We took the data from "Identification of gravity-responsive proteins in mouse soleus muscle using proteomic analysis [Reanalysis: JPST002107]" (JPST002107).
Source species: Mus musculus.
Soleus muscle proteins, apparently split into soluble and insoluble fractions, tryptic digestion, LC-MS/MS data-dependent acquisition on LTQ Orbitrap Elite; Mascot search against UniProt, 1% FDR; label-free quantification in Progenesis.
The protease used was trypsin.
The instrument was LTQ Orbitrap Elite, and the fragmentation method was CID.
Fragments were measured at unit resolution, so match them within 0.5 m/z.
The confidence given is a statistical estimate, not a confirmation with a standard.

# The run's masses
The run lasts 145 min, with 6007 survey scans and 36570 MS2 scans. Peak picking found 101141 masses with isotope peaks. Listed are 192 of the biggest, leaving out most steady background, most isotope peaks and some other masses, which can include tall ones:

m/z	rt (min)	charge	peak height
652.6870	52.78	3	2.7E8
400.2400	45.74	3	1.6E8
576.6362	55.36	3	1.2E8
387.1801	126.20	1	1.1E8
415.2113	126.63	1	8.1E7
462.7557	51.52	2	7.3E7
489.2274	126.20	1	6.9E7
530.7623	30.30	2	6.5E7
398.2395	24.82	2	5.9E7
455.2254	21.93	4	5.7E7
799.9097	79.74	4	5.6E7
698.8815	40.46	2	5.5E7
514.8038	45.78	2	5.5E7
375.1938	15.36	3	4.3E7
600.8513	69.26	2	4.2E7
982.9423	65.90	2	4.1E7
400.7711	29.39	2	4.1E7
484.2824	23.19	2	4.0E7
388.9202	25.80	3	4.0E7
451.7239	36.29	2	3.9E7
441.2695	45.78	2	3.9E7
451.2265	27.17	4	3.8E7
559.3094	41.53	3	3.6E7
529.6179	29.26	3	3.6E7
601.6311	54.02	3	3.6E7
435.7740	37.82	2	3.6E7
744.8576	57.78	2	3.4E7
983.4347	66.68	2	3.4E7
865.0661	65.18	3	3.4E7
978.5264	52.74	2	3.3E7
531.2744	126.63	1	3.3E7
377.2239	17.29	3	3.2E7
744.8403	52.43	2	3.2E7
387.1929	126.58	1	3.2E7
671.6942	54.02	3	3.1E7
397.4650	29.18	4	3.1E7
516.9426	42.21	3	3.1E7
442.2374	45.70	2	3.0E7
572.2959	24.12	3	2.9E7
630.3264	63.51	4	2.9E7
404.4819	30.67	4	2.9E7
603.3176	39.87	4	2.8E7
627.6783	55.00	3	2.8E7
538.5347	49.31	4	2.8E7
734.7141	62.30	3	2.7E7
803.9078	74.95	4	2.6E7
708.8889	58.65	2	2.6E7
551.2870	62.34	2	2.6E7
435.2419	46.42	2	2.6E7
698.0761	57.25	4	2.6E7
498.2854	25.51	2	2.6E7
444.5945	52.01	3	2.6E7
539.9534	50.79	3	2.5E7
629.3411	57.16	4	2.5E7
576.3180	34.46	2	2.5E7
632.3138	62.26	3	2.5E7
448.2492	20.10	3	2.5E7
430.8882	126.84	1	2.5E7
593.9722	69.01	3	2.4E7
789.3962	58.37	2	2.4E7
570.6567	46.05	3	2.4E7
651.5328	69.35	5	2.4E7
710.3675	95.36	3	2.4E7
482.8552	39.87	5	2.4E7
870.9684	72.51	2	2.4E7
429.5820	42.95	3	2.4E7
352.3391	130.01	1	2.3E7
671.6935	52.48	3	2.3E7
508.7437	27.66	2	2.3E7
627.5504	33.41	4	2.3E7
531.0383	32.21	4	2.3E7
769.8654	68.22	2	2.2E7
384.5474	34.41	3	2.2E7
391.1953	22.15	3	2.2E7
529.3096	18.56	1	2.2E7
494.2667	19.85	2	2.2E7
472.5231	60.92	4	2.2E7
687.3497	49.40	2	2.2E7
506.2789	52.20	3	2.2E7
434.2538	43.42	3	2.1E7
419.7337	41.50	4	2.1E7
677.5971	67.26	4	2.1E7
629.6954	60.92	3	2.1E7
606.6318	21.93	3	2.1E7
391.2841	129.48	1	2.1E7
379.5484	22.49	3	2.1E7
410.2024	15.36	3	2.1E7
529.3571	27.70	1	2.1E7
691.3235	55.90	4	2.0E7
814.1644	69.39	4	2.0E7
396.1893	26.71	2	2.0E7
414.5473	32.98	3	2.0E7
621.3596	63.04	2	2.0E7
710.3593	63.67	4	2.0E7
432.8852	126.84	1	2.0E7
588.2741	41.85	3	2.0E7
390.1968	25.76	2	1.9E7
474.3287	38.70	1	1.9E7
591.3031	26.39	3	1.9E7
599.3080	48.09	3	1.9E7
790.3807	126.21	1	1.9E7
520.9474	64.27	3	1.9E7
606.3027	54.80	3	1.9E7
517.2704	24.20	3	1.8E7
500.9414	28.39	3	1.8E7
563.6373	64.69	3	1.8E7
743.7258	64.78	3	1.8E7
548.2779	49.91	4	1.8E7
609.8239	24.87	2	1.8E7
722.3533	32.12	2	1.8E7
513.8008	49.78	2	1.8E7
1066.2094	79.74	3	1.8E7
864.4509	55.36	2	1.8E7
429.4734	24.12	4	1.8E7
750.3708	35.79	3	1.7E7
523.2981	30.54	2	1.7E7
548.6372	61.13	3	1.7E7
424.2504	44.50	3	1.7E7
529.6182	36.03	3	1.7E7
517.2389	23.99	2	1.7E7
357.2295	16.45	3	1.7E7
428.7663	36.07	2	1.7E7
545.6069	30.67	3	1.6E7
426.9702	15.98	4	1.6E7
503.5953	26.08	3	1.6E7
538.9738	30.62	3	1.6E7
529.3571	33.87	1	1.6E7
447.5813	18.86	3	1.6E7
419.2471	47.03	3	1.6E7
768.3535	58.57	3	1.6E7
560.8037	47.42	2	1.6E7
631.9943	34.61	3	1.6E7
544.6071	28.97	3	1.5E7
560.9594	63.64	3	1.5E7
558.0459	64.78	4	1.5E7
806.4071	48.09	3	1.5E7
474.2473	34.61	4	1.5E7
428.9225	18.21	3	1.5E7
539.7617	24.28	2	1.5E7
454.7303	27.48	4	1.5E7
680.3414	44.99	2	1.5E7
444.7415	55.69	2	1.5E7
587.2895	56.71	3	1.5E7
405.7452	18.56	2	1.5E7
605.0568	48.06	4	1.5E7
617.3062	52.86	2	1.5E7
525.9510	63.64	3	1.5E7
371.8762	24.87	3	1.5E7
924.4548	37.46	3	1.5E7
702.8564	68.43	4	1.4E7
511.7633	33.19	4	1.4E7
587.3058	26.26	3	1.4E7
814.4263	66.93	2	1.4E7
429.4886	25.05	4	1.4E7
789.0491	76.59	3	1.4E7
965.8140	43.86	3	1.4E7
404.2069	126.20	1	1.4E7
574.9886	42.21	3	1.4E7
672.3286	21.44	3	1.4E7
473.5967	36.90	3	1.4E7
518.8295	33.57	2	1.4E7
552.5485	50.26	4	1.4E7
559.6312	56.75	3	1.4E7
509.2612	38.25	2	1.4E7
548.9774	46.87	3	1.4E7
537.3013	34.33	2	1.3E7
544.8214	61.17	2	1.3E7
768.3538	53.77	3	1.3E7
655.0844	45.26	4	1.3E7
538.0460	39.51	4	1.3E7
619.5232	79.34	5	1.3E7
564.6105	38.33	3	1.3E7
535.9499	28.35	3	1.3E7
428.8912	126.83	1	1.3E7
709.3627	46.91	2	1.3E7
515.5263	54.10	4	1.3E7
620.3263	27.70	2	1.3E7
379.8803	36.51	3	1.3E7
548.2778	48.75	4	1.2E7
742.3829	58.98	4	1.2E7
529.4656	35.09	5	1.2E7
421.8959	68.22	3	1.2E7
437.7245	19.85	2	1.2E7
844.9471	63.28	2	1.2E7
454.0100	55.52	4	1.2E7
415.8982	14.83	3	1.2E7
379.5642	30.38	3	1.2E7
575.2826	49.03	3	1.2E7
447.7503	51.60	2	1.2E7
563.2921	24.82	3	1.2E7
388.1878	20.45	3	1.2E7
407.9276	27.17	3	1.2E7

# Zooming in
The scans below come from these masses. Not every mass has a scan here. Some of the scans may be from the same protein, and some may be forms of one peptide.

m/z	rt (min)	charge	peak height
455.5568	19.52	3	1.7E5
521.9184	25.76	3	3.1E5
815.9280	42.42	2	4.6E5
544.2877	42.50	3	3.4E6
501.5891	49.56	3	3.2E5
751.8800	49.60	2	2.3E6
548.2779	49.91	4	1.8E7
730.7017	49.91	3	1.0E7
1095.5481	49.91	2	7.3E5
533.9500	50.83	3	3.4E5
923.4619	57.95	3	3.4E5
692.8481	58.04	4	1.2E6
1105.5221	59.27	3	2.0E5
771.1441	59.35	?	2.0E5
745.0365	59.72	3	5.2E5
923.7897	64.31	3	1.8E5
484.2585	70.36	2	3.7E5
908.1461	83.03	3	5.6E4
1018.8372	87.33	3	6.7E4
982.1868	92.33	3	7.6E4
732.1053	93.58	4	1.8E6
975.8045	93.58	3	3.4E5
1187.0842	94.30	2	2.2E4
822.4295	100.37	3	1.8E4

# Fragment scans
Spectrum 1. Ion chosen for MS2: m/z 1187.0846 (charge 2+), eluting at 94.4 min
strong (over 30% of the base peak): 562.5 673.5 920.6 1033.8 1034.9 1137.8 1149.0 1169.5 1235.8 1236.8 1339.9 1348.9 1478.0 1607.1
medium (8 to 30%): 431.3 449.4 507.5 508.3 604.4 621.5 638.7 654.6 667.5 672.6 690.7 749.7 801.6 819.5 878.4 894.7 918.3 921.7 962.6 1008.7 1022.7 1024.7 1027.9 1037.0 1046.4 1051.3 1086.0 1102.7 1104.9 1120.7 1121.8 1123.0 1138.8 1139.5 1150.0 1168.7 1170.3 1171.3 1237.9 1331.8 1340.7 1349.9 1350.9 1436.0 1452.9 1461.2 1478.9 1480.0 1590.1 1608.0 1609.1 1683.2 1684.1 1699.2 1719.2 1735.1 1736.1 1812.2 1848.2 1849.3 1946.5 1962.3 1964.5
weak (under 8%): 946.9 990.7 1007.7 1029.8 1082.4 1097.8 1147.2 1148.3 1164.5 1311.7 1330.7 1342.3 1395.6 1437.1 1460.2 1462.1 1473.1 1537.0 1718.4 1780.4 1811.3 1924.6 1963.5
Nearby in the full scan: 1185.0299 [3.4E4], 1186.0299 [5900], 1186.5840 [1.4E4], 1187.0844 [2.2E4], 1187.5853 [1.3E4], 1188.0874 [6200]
Fragment ions: none
Peptide: no peptide assigned

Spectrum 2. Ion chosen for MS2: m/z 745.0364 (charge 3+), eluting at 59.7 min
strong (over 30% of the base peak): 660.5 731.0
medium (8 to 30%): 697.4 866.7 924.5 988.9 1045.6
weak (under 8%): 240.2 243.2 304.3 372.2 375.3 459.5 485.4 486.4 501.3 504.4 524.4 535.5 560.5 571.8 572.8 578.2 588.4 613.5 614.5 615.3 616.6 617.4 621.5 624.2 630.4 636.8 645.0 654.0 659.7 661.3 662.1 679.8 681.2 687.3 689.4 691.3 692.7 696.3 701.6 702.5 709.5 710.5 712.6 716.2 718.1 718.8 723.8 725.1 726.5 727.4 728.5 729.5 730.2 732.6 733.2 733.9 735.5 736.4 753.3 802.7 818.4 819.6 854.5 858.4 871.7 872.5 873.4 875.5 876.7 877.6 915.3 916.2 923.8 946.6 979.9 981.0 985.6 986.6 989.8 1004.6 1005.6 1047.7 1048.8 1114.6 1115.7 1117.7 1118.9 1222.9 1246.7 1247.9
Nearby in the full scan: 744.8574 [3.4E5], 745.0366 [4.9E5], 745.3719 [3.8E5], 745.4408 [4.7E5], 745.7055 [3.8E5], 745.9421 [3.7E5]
Fragment ions: y5 = 689.4, y6 +E = 818.4, y8²⁺ +TK = 524.4, y9²⁺ +K = 588.4, y11²⁺ +EL = 709.5, y14²⁺ +QVS = 866.7, y15²⁺ +D = 924.5, y16²⁺ +E = 988.9, y17³⁺ +L = 697.4, b5 = 630.4, b6 +V = 729.5, y6 13C = 819.6
Peptide: [+43.0058]-TLEDQVSELKTKEEEQQR
Assignment confidence: high
Protein: Myosin-1 (Myh1, Q5SX40)

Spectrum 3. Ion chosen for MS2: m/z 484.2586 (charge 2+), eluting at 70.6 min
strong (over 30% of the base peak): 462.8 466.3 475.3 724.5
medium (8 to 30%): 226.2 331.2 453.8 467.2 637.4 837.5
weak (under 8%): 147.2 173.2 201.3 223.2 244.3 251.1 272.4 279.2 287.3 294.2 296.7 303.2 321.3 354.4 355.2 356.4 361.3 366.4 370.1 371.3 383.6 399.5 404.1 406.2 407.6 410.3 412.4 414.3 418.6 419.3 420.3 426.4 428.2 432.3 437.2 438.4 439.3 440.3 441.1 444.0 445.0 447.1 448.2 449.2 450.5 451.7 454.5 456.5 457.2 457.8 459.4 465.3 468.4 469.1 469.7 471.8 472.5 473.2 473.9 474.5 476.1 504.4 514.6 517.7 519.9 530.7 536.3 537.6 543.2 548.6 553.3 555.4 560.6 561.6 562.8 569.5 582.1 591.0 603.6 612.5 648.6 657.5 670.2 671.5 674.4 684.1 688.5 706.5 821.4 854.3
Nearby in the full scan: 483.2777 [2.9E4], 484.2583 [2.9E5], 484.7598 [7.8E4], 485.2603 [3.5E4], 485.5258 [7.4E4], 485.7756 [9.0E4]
Fragment ions: y2 +FK = 294.2, y4 +EL = 536.3, y5 +T = 637.4, y6 +S = 724.5, y7 +L = 837.5, b2 +[+43.0058]-SL = 244.3, b3 +S = 331.2, b6 +TEL = 674.4, b7 +F = 821.4, b2-H2O = 226.2, b4-H2O = 414.3, a3 = 303.2, precursor-H2O²⁺ = 475.3
Peptide: [+43.0058]-SLSTELFK
Assignment confidence: low
Other candidates: [+43.0058]-SLSTEIFK [low]
The sequence fits with Ile and with Leu.
Protein: Myosin-1 (Myh1, Q5SX40) (or a close relative)

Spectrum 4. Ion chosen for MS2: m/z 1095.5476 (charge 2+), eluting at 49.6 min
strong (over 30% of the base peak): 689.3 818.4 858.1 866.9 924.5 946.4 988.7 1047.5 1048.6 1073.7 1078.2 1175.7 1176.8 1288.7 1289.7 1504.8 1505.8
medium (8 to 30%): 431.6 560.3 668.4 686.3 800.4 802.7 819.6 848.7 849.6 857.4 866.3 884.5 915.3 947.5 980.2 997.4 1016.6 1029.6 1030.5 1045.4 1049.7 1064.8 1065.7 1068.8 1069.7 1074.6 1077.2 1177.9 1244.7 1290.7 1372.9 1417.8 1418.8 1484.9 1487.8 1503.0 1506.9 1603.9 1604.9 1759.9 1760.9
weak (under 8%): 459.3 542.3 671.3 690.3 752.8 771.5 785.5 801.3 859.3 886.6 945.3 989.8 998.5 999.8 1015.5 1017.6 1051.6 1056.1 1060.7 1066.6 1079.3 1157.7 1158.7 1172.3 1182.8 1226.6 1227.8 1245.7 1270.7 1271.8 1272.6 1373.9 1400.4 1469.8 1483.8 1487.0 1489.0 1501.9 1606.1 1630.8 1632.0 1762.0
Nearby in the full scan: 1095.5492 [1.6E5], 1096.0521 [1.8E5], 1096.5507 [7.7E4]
Compared with scan 2, this peptide measures about 43.01 Da lighter. Shared peaks include that scan's y5, y6, y14²⁺ and y16²⁺. Shifted by that mass: that scan's b6 to 686.3.
Fragment ions: y4 = 560.3, y5 +E = 689.3, y6 +E = 818.4, y7 +K = 946.4, y8 +T = 1047.5, y9 +K = 1175.7, y10 +L = 1288.7, y11 +E = 1417.8, y12 +S = 1504.8, y12²⁺ = 752.8, y13 +V = 1603.9, y13²⁺ = 802.7, y14²⁺ +Q = 866.9, y16²⁺ +ED = 988.7, y17²⁺ +L = 1045.4, b4 = 459.3, b6 +QV = 686.3, b9 +SEL = 1015.5, b11 +KT = 1244.7, b12 +K = 1372.9, b13 +E = 1501.9, b14 +E = 1630.8, b15 +E = 1759.9, y4-H2O = 542.3, y5-H2O = 671.3, y6-H2O = 800.4, y8-H2O = 1029.6, y8-NH3 = 1030.5, y9-H2O = 1157.7, y10-H2O = 1270.7, y10-NH3 = 1271.8, y12-NH3 = 1487.8, b6-H2O = 668.4, b8-H2O = 884.5, b9-H2O = 997.4, b11-H2O = 1226.6, b13-H2O = 1483.8, b13-NH3 = 1484.9, y5 13C = 690.3, y6 13C = 819.6, y7 13C = 947.5, y8 13C = 1048.6, y9 13C = 1176.8, b11 13C = 1245.7, y10-NH3 13C = 1272.6, y10 13C = 1289.7, b12 13C = 1373.9, y12-NH3 13C = 1489.0, b13 13C = 1503.0, y12 13C = 1505.8, y13 13C = 1604.9, b14 13C = 1632.0, b15 13C = 1760.9
Peptide: TLEDQVSELKTKEEEQQR
Assignment confidence: very high
Protein: Myosin-1 (Myh1, Q5SX40)

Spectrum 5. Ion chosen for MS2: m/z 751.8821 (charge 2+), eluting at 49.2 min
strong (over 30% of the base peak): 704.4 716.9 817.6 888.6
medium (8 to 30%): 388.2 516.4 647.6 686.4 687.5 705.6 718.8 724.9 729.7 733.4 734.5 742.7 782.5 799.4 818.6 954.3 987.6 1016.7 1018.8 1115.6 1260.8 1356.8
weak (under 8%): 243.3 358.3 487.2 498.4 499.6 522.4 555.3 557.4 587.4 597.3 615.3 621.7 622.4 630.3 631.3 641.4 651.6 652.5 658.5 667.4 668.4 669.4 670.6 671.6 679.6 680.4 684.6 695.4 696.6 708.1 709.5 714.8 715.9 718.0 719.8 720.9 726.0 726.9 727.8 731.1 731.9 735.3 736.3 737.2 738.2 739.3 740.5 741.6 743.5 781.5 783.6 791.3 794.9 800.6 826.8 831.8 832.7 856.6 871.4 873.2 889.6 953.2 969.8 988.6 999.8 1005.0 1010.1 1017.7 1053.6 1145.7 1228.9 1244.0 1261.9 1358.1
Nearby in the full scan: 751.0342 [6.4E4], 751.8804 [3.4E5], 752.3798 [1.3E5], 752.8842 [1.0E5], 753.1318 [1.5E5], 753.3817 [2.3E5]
Fragment ions: y3 +LQK = 388.2, y4 +Q = 516.4, y5 +M = 647.6, y6 +G = 704.4, y7 +L = 817.6, y8 +A = 888.6, y9 +Q = 1016.7, y10 +E = 1145.7, y11 +D = 1260.8, b2 +IE = 243.3, b3 +D = 358.3, b4 +E = 487.2, b5 +Q = 615.3, b6 +A = 686.4, b7 +L = 799.4, b8 +G = 856.6, b9 +M = 987.6, b10 +Q = 1115.6, b12 +LQ = 1356.8, y4-H2O = 498.4, b5-H2O = 597.3, b6-H2O = 668.4, b6-NH3 = 669.4, b7-H2O = 781.5, b7-NH3 = 782.5, a5 = 587.4, y6 13C = 705.6, b7-NH3 13C = 783.6, y7 13C = 818.6, y8 13C = 889.6, b9 13C = 988.6, y9 13C = 1017.7, y11 13C = 1261.9
Peptide: IEDEQALGMQLQK
Assignment confidence: very high
Protein: Myosin-1 (Myh1, Q5SX40) (or a close relative)

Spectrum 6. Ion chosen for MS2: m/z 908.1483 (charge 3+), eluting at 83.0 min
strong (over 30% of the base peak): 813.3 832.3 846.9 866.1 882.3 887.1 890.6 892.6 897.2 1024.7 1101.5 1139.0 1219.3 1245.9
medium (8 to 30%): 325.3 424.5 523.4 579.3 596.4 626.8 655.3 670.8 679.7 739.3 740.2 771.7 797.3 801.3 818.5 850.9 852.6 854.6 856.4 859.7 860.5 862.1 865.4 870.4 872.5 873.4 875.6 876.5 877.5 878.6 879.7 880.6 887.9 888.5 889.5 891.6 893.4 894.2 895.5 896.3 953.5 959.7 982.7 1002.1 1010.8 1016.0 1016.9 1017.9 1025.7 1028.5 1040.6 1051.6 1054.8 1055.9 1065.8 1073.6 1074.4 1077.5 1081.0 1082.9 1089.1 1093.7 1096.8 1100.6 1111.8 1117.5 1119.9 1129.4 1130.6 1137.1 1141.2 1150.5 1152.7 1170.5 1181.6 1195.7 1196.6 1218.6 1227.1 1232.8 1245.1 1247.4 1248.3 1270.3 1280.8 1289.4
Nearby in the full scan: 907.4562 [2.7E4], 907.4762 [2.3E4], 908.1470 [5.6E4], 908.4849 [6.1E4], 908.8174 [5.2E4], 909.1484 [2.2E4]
Fragment ions: y3 +YNK = 424.5, y4 +V = 523.4, y7 +LTD = 852.6, y9 +DG = 1024.7, y10 +K = 1152.7, y14²⁺ = 797.3, y17²⁺ +K[+57.0215]LE = 1010.8, y20²⁺ +GGV = 1117.5, y22²⁺ +PY = 1247.4, y22³⁺ = 832.3, b9 = 888.5, b11 +LE = 1130.6, b12 +D = 1245.9, b21²⁺ = 1100.6, b22²⁺ +V = 1150.5, y9 13C = 1025.7
Peptide: GATPYGGVK[+57.0215]LEDLIVKDGLTDVYNK
Assignment confidence: very low
Other candidates: [+57.0215]-GATPYGGVKLEDLIVKDGLTDVYNK [very low]
Positional isomers that this scan does not fully resolve.
Protein: Acetyl-CoA acetyltransferase, mitochondrial (Acat1, Q8QZT1), if the peptide is right

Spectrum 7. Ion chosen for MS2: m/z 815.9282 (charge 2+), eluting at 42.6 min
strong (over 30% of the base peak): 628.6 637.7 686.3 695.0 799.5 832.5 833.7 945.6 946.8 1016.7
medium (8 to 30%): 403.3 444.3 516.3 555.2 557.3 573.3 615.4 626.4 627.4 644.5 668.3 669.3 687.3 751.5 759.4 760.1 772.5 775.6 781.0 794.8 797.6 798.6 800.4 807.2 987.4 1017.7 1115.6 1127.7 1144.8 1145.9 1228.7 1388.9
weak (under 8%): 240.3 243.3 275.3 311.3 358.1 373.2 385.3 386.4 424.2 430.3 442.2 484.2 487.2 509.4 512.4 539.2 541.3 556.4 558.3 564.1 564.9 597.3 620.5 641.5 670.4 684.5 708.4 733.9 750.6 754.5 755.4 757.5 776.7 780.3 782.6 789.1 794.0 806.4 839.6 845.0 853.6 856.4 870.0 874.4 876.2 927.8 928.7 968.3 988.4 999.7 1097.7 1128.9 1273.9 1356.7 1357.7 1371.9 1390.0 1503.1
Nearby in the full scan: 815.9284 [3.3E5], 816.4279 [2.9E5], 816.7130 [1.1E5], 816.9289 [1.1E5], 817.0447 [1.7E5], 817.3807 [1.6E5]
Compared with scan 5, the neutral mass is about 128.09 Da heavier. The peaks in common include that scan's b3, b4, b5, b6, b7, b8, b10 and b12. Moved by the same mass: that scan's y3 to 516.3 (y4 here), y4 to 644.5 (y5 here), y5 to 775.6 (y6 here), y6 to 832.5 (y7 here), y7 to 945.6 (y8 here).
Fragment ions: y2 +KK = 275.3, y3 +Q = 403.3, y4 +L = 516.3, y5 +Q = 644.5, y6 +M = 775.6, y7 +G = 832.5, y8 +L = 945.6, y9 +A = 1016.7, y10 +Q = 1144.8, y11 +E = 1273.9, y11²⁺ = 637.7, y12 +D = 1388.9, y12²⁺ = 695.0, y13²⁺ +E = 759.4, b2 +IE = 243.3, b3 +D = 358.1, b4 +E = 487.2, b5 +Q = 615.4, b6 +A = 686.3, b7 +L = 799.5, b8 +G = 856.4, b10 +MQ = 1115.6, b11 +L = 1228.7, b12 +Q = 1356.7, y3-H2O = 385.3, y6-H2O = 757.5, y9-NH3 = 999.7, y10-NH3 = 1127.7, y11-H2O²⁺ = 628.6, y12-NH3 = 1371.9, b5-H2O = 597.3, b6-H2O = 668.3, precursor-H2O²⁺ = 807.2, b6 13C = 687.3, y6 13C = 776.7, b7 13C = 800.4, y7 13C = 833.7, y8 13C = 946.8, y9 13C = 1017.7, y10 13C = 1145.9, b12 13C = 1357.7, y12 13C = 1390.0
Peptide: IEDEQALGMQLQKK
Assignment confidence: very high
Protein: Myosin-1 (Myh1, Q5SX40) (or a close relative)

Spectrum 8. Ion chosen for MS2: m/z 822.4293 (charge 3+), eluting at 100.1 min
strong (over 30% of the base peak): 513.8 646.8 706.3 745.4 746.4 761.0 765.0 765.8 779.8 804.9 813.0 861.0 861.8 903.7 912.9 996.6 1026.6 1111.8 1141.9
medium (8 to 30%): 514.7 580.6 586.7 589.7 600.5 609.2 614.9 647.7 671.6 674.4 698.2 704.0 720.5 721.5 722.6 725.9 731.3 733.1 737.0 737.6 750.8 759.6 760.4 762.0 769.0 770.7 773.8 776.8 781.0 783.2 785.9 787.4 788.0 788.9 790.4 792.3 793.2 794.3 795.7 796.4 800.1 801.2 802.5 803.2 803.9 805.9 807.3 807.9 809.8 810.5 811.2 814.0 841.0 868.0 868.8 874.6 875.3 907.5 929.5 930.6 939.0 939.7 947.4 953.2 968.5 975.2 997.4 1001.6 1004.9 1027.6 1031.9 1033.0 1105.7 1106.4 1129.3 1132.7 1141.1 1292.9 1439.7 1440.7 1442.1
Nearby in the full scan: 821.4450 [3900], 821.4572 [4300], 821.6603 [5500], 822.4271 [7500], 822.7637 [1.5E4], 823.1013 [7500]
Fragment ions: y7 = 745.4, y9 +LA = 929.5, y10 +P = 1026.6, y10²⁺ = 513.8, y14²⁺ = 761.0, y16²⁺ +VD = 868.0, y17²⁺ +A = 903.7, y18²⁺ +A = 939.0, y19²⁺ +D = 996.6, y20²⁺ +A = 1031.9, y21²⁺ +F = 1105.7, y22²⁺ +A = 1141.1, b8 = 731.3, b13²⁺ = 646.8, b14 +F = 1439.7, b14²⁺ = 720.5, b15²⁺ +P = 769.0, b17²⁺ +LA = 861.0, b22²⁺ = 1111.8, y7 13C = 746.4, y10 13C = 1027.6, b14 13C = 1440.7
Peptide: IAAFADAAVDPIDFPLAPAYAVPK, carrying a sodium ion in place of a proton (+21.982 Da) at an undetermined site
Assignment confidence: high
Protein: Acetyl-CoA acetyltransferase, mitochondrial (Acat1, Q8QZT1)

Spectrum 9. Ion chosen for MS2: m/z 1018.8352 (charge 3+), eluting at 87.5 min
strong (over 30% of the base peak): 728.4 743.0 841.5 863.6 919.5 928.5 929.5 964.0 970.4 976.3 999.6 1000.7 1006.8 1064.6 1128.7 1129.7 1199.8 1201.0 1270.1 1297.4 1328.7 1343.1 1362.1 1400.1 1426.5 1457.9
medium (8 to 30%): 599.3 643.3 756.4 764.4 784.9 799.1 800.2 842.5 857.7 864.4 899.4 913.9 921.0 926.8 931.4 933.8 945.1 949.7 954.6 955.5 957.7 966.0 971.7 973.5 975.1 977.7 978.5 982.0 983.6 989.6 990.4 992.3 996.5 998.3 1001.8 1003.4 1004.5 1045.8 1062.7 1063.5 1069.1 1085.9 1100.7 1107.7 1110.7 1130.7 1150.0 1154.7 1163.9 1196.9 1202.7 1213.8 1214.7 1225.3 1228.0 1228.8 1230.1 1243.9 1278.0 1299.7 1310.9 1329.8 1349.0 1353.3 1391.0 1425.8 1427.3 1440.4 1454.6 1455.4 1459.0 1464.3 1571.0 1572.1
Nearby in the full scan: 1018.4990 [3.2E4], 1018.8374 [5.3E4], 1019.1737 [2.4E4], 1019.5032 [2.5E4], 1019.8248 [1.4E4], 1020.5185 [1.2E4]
Fragment ions: y5 = 599.3, y6 +E = 728.4, y7 +L = 841.5, y9 +AS = 999.6, y10 +E = 1128.7, y11 +A = 1199.8, y12 +E = 1328.7, y13 +E = 1457.9, y14 +L = 1571.0, y17²⁺ +QAA = 921.0, y18²⁺ +L = 977.7, y20²⁺ +SE = 1085.9, y21²⁺ +K = 1150.0, y24²⁺ +EQE = 1343.1, y26³⁺ +QI = 976.3, b6 = 756.4, b8 +KS = 971.7, b9 +E = 1100.7, b10 +L = 1213.8, b14²⁺ = 799.1, b15²⁺ +E = 863.6, b17²⁺ +EA = 964.0, b21²⁺ = 1163.9, b25²⁺ = 1425.8, y10-H2O = 1110.7, y8 or b16²⁺ = 928.5, b8-NH3 or b17-H2O²⁺ = 954.6, b26²⁺ or y26-H2O²⁺ = 1454.6, y7 13C = 842.5, y9 13C = 1000.7, y10 13C = 1129.7, y11 13C = 1201.0, b10 13C = 1214.7, y12 13C = 1329.8, y13 13C = 1459.0, y14 13C = 1572.1
Peptide: KQIEQEKSELQAALEEAEASLEHEEGK as its M+1 isotope
Assignment confidence: moderate
Other candidates: KQIEQEKSELQ[+0.9840]AALEEAEASLEHEEGK [very low]
Deamidation and a 13C precursor both add about 1 Da.
Protein: Myosin-1 (Myh1, Q5SX40), if the peptide is right

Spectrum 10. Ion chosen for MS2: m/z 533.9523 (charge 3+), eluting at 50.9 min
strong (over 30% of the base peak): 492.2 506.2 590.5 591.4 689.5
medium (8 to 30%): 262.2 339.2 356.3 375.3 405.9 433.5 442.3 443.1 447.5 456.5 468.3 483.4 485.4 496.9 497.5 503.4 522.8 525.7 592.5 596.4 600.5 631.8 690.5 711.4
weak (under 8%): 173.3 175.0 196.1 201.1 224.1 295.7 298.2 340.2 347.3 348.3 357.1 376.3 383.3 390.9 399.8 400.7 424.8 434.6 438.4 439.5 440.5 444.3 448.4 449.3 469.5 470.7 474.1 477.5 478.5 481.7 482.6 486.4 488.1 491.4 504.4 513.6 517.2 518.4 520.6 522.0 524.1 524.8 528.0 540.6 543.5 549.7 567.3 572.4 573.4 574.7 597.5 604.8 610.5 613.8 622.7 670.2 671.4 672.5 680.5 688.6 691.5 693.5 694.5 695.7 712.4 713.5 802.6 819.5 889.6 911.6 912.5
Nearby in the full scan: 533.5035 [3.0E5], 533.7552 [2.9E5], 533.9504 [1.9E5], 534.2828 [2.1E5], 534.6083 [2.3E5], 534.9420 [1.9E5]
Fragment ions: y2 +SR = 262.2, y3 +L = 375.3, y4 +Q = 503.4, y5 +S = 590.5, y6 +V = 689.5, y7 +L = 802.6, y8 +S = 889.6, b6 = 711.4, b6²⁺ = 356.3, b8 +SL = 911.6, b8²⁺ = 456.5, b9²⁺ +V = 506.2, y5-H2O = 572.4, b3-H2O = 339.2, b4-H2O = 468.3, b5-H2O = 596.4, b8-H2O²⁺ = 447.5, b9-H2O²⁺ = 496.9, y3 13C = 376.3, b4-H2O 13C = 469.5, y4 13C = 504.4, y5 13C = 591.4, b5-H2O 13C = 597.5, y6 13C = 690.5, b6 13C = 712.4
Peptide: QLDEKD[-18.0106]SLVSQLSR
Assignment confidence: low
Other candidates: QLDE[-18.0106]KDSLVSQLSR [very low]; QLD[-18.0106]EKDSLVSQLSR [very low]
Positional isomers that this scan does not fully resolve.
Protein: Myosin-1 (Myh1, Q5SX40)

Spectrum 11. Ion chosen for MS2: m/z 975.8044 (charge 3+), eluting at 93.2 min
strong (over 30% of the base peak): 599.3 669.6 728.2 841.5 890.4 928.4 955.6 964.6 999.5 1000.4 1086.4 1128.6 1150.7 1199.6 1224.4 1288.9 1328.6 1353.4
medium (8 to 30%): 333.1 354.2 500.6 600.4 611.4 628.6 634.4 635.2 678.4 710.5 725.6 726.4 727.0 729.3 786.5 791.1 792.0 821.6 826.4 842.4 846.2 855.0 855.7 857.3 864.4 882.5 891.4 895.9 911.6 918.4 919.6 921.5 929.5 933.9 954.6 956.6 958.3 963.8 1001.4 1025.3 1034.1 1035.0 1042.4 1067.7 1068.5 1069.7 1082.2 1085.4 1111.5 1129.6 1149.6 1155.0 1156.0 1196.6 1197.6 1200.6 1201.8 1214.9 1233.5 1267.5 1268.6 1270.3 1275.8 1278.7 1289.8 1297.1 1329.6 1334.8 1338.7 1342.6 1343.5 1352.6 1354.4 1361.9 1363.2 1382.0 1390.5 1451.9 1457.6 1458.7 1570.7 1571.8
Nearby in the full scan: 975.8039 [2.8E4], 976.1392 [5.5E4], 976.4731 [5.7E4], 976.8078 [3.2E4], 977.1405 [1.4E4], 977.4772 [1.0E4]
Fragment ions: y3 +EGK = 333.1, y5 +HE = 599.3, y6 +E = 728.2, y7 +L = 841.5, y8 +S = 928.4, y9 +A = 999.5, y10 +E = 1128.6, y11 +A = 1199.6, y12 +E = 1328.6, y13 +E = 1457.6, y14 +L = 1570.7, y15²⁺ +A = 821.6, y21²⁺ = 1149.6, b12²⁺ = 678.4, b23²⁺ = 1297.1, b24²⁺ +E = 1361.9, b3-NH3 = 354.2, b7-NH3 = 826.4, b9-NH3 = 1068.5, b12-NH3 = 1338.7, b15-H2O²⁺ = 855.0, y20²⁺ or b9 = 1085.4, y5 13C = 600.4, y7 13C = 842.4, y8 13C = 929.5, y9 13C = 1000.4, y10 13C = 1129.6, y11 13C = 1200.6, y12 13C = 1329.6, y13 13C = 1458.7
Peptide: QIEQEKSELQAALEEAEASLEHEEGK
Assignment confidence: very high
Protein: Myosin-1 (Myh1, Q5SX40)

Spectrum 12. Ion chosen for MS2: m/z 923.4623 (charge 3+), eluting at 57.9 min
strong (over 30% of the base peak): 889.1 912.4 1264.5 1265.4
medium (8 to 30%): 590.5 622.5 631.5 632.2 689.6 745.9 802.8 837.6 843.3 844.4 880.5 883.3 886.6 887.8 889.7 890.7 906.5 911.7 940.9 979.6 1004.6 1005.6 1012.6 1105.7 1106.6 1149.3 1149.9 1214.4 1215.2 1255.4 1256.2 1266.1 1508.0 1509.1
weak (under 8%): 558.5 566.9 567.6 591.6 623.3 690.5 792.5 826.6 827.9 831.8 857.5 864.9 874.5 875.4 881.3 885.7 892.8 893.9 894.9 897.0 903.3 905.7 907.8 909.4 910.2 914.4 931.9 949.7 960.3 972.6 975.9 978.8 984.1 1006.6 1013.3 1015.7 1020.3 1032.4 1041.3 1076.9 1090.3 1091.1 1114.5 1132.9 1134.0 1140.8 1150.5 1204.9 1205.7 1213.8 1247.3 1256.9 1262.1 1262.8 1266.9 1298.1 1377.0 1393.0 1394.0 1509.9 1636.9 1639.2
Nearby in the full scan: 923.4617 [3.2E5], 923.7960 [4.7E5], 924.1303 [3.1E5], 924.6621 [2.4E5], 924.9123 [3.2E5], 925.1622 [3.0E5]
Fragment ions: y5 = 590.5, y6 +V = 689.6, y7 +L = 802.8, y8 +S = 889.7, y9 +D = 1004.6, y10 +K = 1132.9, y15²⁺ = 887.8, y17²⁺ +YS = 1012.6, y19²⁺ +GE = 1105.7, y20²⁺ +S = 1149.3, y21²⁺ +E = 1213.8, y22²⁺ +T = 1264.5, y22³⁺ = 843.3, b13 = 1508.0, b14 +E = 1636.9, b15²⁺ +K = 883.3, b16²⁺ +D = 940.9, b17²⁺ +S = 984.1, b19²⁺ +LV = 1090.3, y22-H2O²⁺ = 1255.4, y11²⁺ or b11-H2O²⁺ = 631.5, a8 or y23-NH3³⁺ = 880.5, y5 13C = 591.6, y6 13C = 690.5, y9 13C = 1005.6, y10 13C = 1134.0, b13 13C = 1509.1
Peptide: LQTESGEYSRQLDEKDSLVSQLSR
Assignment confidence: very high
Protein: Myosin-1 (Myh1, Q5SX40)

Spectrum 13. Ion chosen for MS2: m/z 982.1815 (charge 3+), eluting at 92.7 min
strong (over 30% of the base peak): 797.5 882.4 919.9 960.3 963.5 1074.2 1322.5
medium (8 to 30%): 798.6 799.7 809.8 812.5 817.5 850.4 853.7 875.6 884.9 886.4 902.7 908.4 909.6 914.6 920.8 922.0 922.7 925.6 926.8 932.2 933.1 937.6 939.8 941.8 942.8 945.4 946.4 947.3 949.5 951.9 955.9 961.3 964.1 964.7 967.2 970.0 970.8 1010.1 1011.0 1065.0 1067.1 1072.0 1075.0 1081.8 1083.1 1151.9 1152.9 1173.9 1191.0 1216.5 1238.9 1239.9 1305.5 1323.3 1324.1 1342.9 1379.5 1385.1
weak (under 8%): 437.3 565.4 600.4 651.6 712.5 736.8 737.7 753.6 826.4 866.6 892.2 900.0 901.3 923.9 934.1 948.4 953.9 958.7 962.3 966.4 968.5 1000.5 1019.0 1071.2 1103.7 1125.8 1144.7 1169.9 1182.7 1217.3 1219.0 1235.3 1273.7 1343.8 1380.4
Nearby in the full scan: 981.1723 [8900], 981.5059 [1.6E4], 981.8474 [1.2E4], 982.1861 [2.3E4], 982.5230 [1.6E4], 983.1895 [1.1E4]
Fragment ions: y7 = 797.5, y8 +Q = 925.6, y10 +GV = 1081.8, y16²⁺ = 853.7, b7 = 812.5, b10 +PTD = 1125.8, b14²⁺ = 753.6, b16²⁺ +ED = 875.6, b17²⁺ +L = 932.2, b18²⁺ +G = 960.3, b20²⁺ +VQ = 1074.2, b25²⁺ = 1342.9, y7 13C = 798.6, y8 13C = 926.8
Peptide: IHISDVM[+15.9949]PTDLPGLEDLGVQPTPLELK as its M+1 isotope
Assignment confidence: moderate
Other candidates: IHISDVM[+15.9949]PTDLPGLEDLGVQ[+0.9840]PTPLELK [very low]
Deamidation and a 13C precursor both add about 1 Da.
Protein: NADH dehydrogenase [ubiquinone] 1 alpha subcomplex subunit 9, mitochondrial (Ndufa9, Q9DC69), if the peptide is right

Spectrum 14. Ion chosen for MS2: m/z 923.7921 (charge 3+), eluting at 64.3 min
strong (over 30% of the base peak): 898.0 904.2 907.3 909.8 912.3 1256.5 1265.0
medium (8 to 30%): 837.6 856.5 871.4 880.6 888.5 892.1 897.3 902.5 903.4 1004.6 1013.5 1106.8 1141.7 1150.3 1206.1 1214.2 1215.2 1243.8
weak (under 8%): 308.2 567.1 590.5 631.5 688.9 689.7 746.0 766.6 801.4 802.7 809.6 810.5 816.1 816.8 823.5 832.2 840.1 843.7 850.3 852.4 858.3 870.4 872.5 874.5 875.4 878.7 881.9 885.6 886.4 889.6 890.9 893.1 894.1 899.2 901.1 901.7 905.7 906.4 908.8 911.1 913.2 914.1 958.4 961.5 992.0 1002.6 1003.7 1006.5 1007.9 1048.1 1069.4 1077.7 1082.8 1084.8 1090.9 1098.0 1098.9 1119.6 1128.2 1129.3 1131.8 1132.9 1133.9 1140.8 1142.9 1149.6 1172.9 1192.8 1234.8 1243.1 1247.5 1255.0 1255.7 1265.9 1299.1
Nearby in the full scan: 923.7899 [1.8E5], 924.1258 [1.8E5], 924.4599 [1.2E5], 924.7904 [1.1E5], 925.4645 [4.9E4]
Relative to scan 12, this peptide measures about 0.99 Da heavier. The peaks in common include scan 12's y5, y9, y21²⁺ and y22²⁺.
Fragment ions: y5 = 590.5, y9 = 1004.6, y15²⁺ = 888.5, y17²⁺ +YS = 1013.5, y21²⁺ = 1214.2, y22²⁺ +T = 1265.0, y8-H2O = 871.4, y11-H2O = 1243.8, y22-H2O³⁺ = 837.6
Peptide: LQTESGEYSRQ[+0.9840]LDEKDSLVSQLSR
Assignment confidence: low
Other candidates: LQTESGEYSR[+0.9840]QLDEKDSLVSQLSR [very low]
Positional isomers that this scan does not fully resolve.
Protein: Myosin-1 (Myh1, Q5SX40)

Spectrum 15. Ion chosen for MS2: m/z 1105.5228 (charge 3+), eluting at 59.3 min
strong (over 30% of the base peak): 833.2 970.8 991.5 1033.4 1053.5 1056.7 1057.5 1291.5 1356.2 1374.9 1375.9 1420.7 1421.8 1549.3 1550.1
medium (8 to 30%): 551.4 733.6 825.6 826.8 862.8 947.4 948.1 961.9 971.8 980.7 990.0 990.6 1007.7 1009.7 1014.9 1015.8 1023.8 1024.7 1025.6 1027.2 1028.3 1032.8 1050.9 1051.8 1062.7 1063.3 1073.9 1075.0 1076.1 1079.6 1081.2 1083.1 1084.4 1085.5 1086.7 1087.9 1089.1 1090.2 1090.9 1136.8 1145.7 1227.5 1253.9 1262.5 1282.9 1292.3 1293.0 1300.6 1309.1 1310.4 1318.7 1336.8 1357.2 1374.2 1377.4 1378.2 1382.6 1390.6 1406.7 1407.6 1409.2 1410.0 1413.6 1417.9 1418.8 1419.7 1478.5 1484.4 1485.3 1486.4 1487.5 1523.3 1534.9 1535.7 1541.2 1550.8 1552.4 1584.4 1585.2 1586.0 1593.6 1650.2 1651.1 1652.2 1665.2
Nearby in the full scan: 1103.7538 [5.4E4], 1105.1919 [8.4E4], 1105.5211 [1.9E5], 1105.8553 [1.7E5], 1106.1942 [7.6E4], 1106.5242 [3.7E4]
Fragment ions: y8 = 1025.6, y15²⁺ = 970.8, y22²⁺ = 1382.6, y24³⁺ +HA = 991.5, b6 = 551.4, b13 = 1374.9, b14 +C[+57.0215] = 1534.9, b15²⁺ +D = 825.6, b19²⁺ = 1081.2, b20²⁺ +Q[+0.9840] = 1145.7, b22²⁺ +YE = 1291.5, b23²⁺ +E = 1356.2, b24²⁺ +E = 1420.7, b26²⁺ +QE = 1549.3, b26³⁺ = 1033.4, y12-NH3 = 1535.7, b13 13C = 1375.9
Peptide: SALAHALQSSRHDC[+57.0215]DLLREQ[+0.9840]YEEEQEAK
Assignment confidence: moderate
Other candidates: SALAHALQSSR[+0.9840]HDC[+57.0215]DLLREQYEEEQEAK [very low]
Positional isomers that this scan does not fully resolve.
Protein: Myosin-1 (Myh1, Q5SX40), if the peptide is right

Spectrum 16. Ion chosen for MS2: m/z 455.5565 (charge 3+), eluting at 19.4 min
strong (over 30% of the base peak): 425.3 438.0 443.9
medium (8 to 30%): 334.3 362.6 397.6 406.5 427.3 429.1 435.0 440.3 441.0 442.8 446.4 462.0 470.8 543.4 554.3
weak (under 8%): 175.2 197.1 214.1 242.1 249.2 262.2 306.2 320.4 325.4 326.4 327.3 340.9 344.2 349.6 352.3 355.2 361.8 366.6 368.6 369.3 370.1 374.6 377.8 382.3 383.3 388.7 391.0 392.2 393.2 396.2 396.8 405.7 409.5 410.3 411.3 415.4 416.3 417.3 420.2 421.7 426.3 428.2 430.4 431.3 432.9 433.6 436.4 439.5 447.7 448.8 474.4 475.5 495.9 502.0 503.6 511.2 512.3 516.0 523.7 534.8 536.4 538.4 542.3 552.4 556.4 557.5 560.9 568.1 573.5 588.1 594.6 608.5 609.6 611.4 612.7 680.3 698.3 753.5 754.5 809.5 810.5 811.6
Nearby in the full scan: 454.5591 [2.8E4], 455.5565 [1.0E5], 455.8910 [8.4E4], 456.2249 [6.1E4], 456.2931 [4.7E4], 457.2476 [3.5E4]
Fragment ions: y1 +R = 175.2, y2 +S = 262.2, y3 +Y = 425.3, y4 +E = 554.3, y5 +G = 611.4, y6 +S = 698.3, y7 +E[-18.0106] = 809.5, b2 +GR = 214.1, b3 +L = 327.3, b5 +QT = 556.4, b6²⁺ +E[-18.0106] = 334.3, b8²⁺ +SG = 406.5, b9²⁺ +E = 470.8, b9-H2O²⁺ = 462.0, b10-H2O²⁺ = 543.4, a4 = 427.3, y3 13C = 426.3
Peptide: GRLQTE[-18.0106]SGEYSR
Assignment confidence: moderate
Other candidates: GRLQT[-18.0106]ESGEYSR [very low]
Positional isomers that this scan does not fully resolve.
Protein: Myosin-1 (Myh1, Q5SX40)

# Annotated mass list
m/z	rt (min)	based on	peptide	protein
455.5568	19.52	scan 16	GRLQTE[-18.0106]SGEYSR (site uncertain)	Myh1
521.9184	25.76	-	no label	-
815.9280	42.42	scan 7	IEDEQALGMQLQKK	Myh1 (or a close relative)
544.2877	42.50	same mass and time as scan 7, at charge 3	IEDEQALGMQLQKK	Myh1 (or a close relative)
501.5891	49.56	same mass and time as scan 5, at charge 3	IEDEQALGMQLQK	Myh1 (or a close relative)
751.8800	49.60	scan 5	IEDEQALGMQLQK	Myh1 (or a close relative)
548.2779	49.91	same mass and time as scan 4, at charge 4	TLEDQVSELKTKEEEQQR	Myh1
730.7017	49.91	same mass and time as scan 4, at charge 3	TLEDQVSELKTKEEEQQR	Myh1
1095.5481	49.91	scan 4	TLEDQVSELKTKEEEQQR	Myh1
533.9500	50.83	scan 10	QLDEKD[-18.0106]SLVSQLSR (site uncertain)	Myh1
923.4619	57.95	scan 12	LQTESGEYSRQLDEKDSLVSQLSR	Myh1
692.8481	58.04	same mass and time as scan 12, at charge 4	LQTESGEYSRQLDEKDSLVSQLSR	Myh1
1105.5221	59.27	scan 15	SALAHALQSSRHDC[+57.0215]DLLREQ[+0.9840]YEEEQEAK (uncertain)	Myh1, if the peptide is right
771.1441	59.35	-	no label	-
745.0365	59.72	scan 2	[+43.0058]-TLEDQVSELKTKEEEQQR	Myh1
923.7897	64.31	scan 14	LQTESGEYSRQ[+0.9840]LDEKDSLVSQLSR (site uncertain)	Myh1
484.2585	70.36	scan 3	[+43.0058]-SLSTELFK (I or L uncertain)	Myh1 (or a close relative)
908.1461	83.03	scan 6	GATPYGGVK[+57.0215]LEDLIVKDGLTDVYNK (only a guess)	Acat1, if the peptide is right
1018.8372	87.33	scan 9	KQIEQEKSELQAALEEAEASLEHEEGK as its M+1 isotope (uncertain)	Myh1, if the peptide is right
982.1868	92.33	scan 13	IHISDVM[+15.9949]PTDLPGLEDLGVQPTPLELK as its M+1 isotope (uncertain)	Ndufa9, if the peptide is right
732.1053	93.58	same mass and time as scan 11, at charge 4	QIEQEKSELQAALEEAEASLEHEEGK	Myh1
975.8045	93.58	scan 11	QIEQEKSELQAALEEAEASLEHEEGK	Myh1
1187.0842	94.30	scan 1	no label	-
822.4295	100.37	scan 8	IAAFADAAVDPIDFPLAPAYAVPK with a sodium ion in place of a proton (+21.982 Da); the site is not settled	Acat1

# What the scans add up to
- Scans 2, 3, 4, 5, 7, 10, 11, 12, 14 and 16: 8 peptides of Myosin-1 (Myh1, Q5SX40). These scans cover residues 1101-1114, 1258-1275, 1285-1310, 1483-1490 and 1539-1564 of its 1942 residues. 3 of the peptides could also come from a close relative. Scans 9 and 15 may belong here too.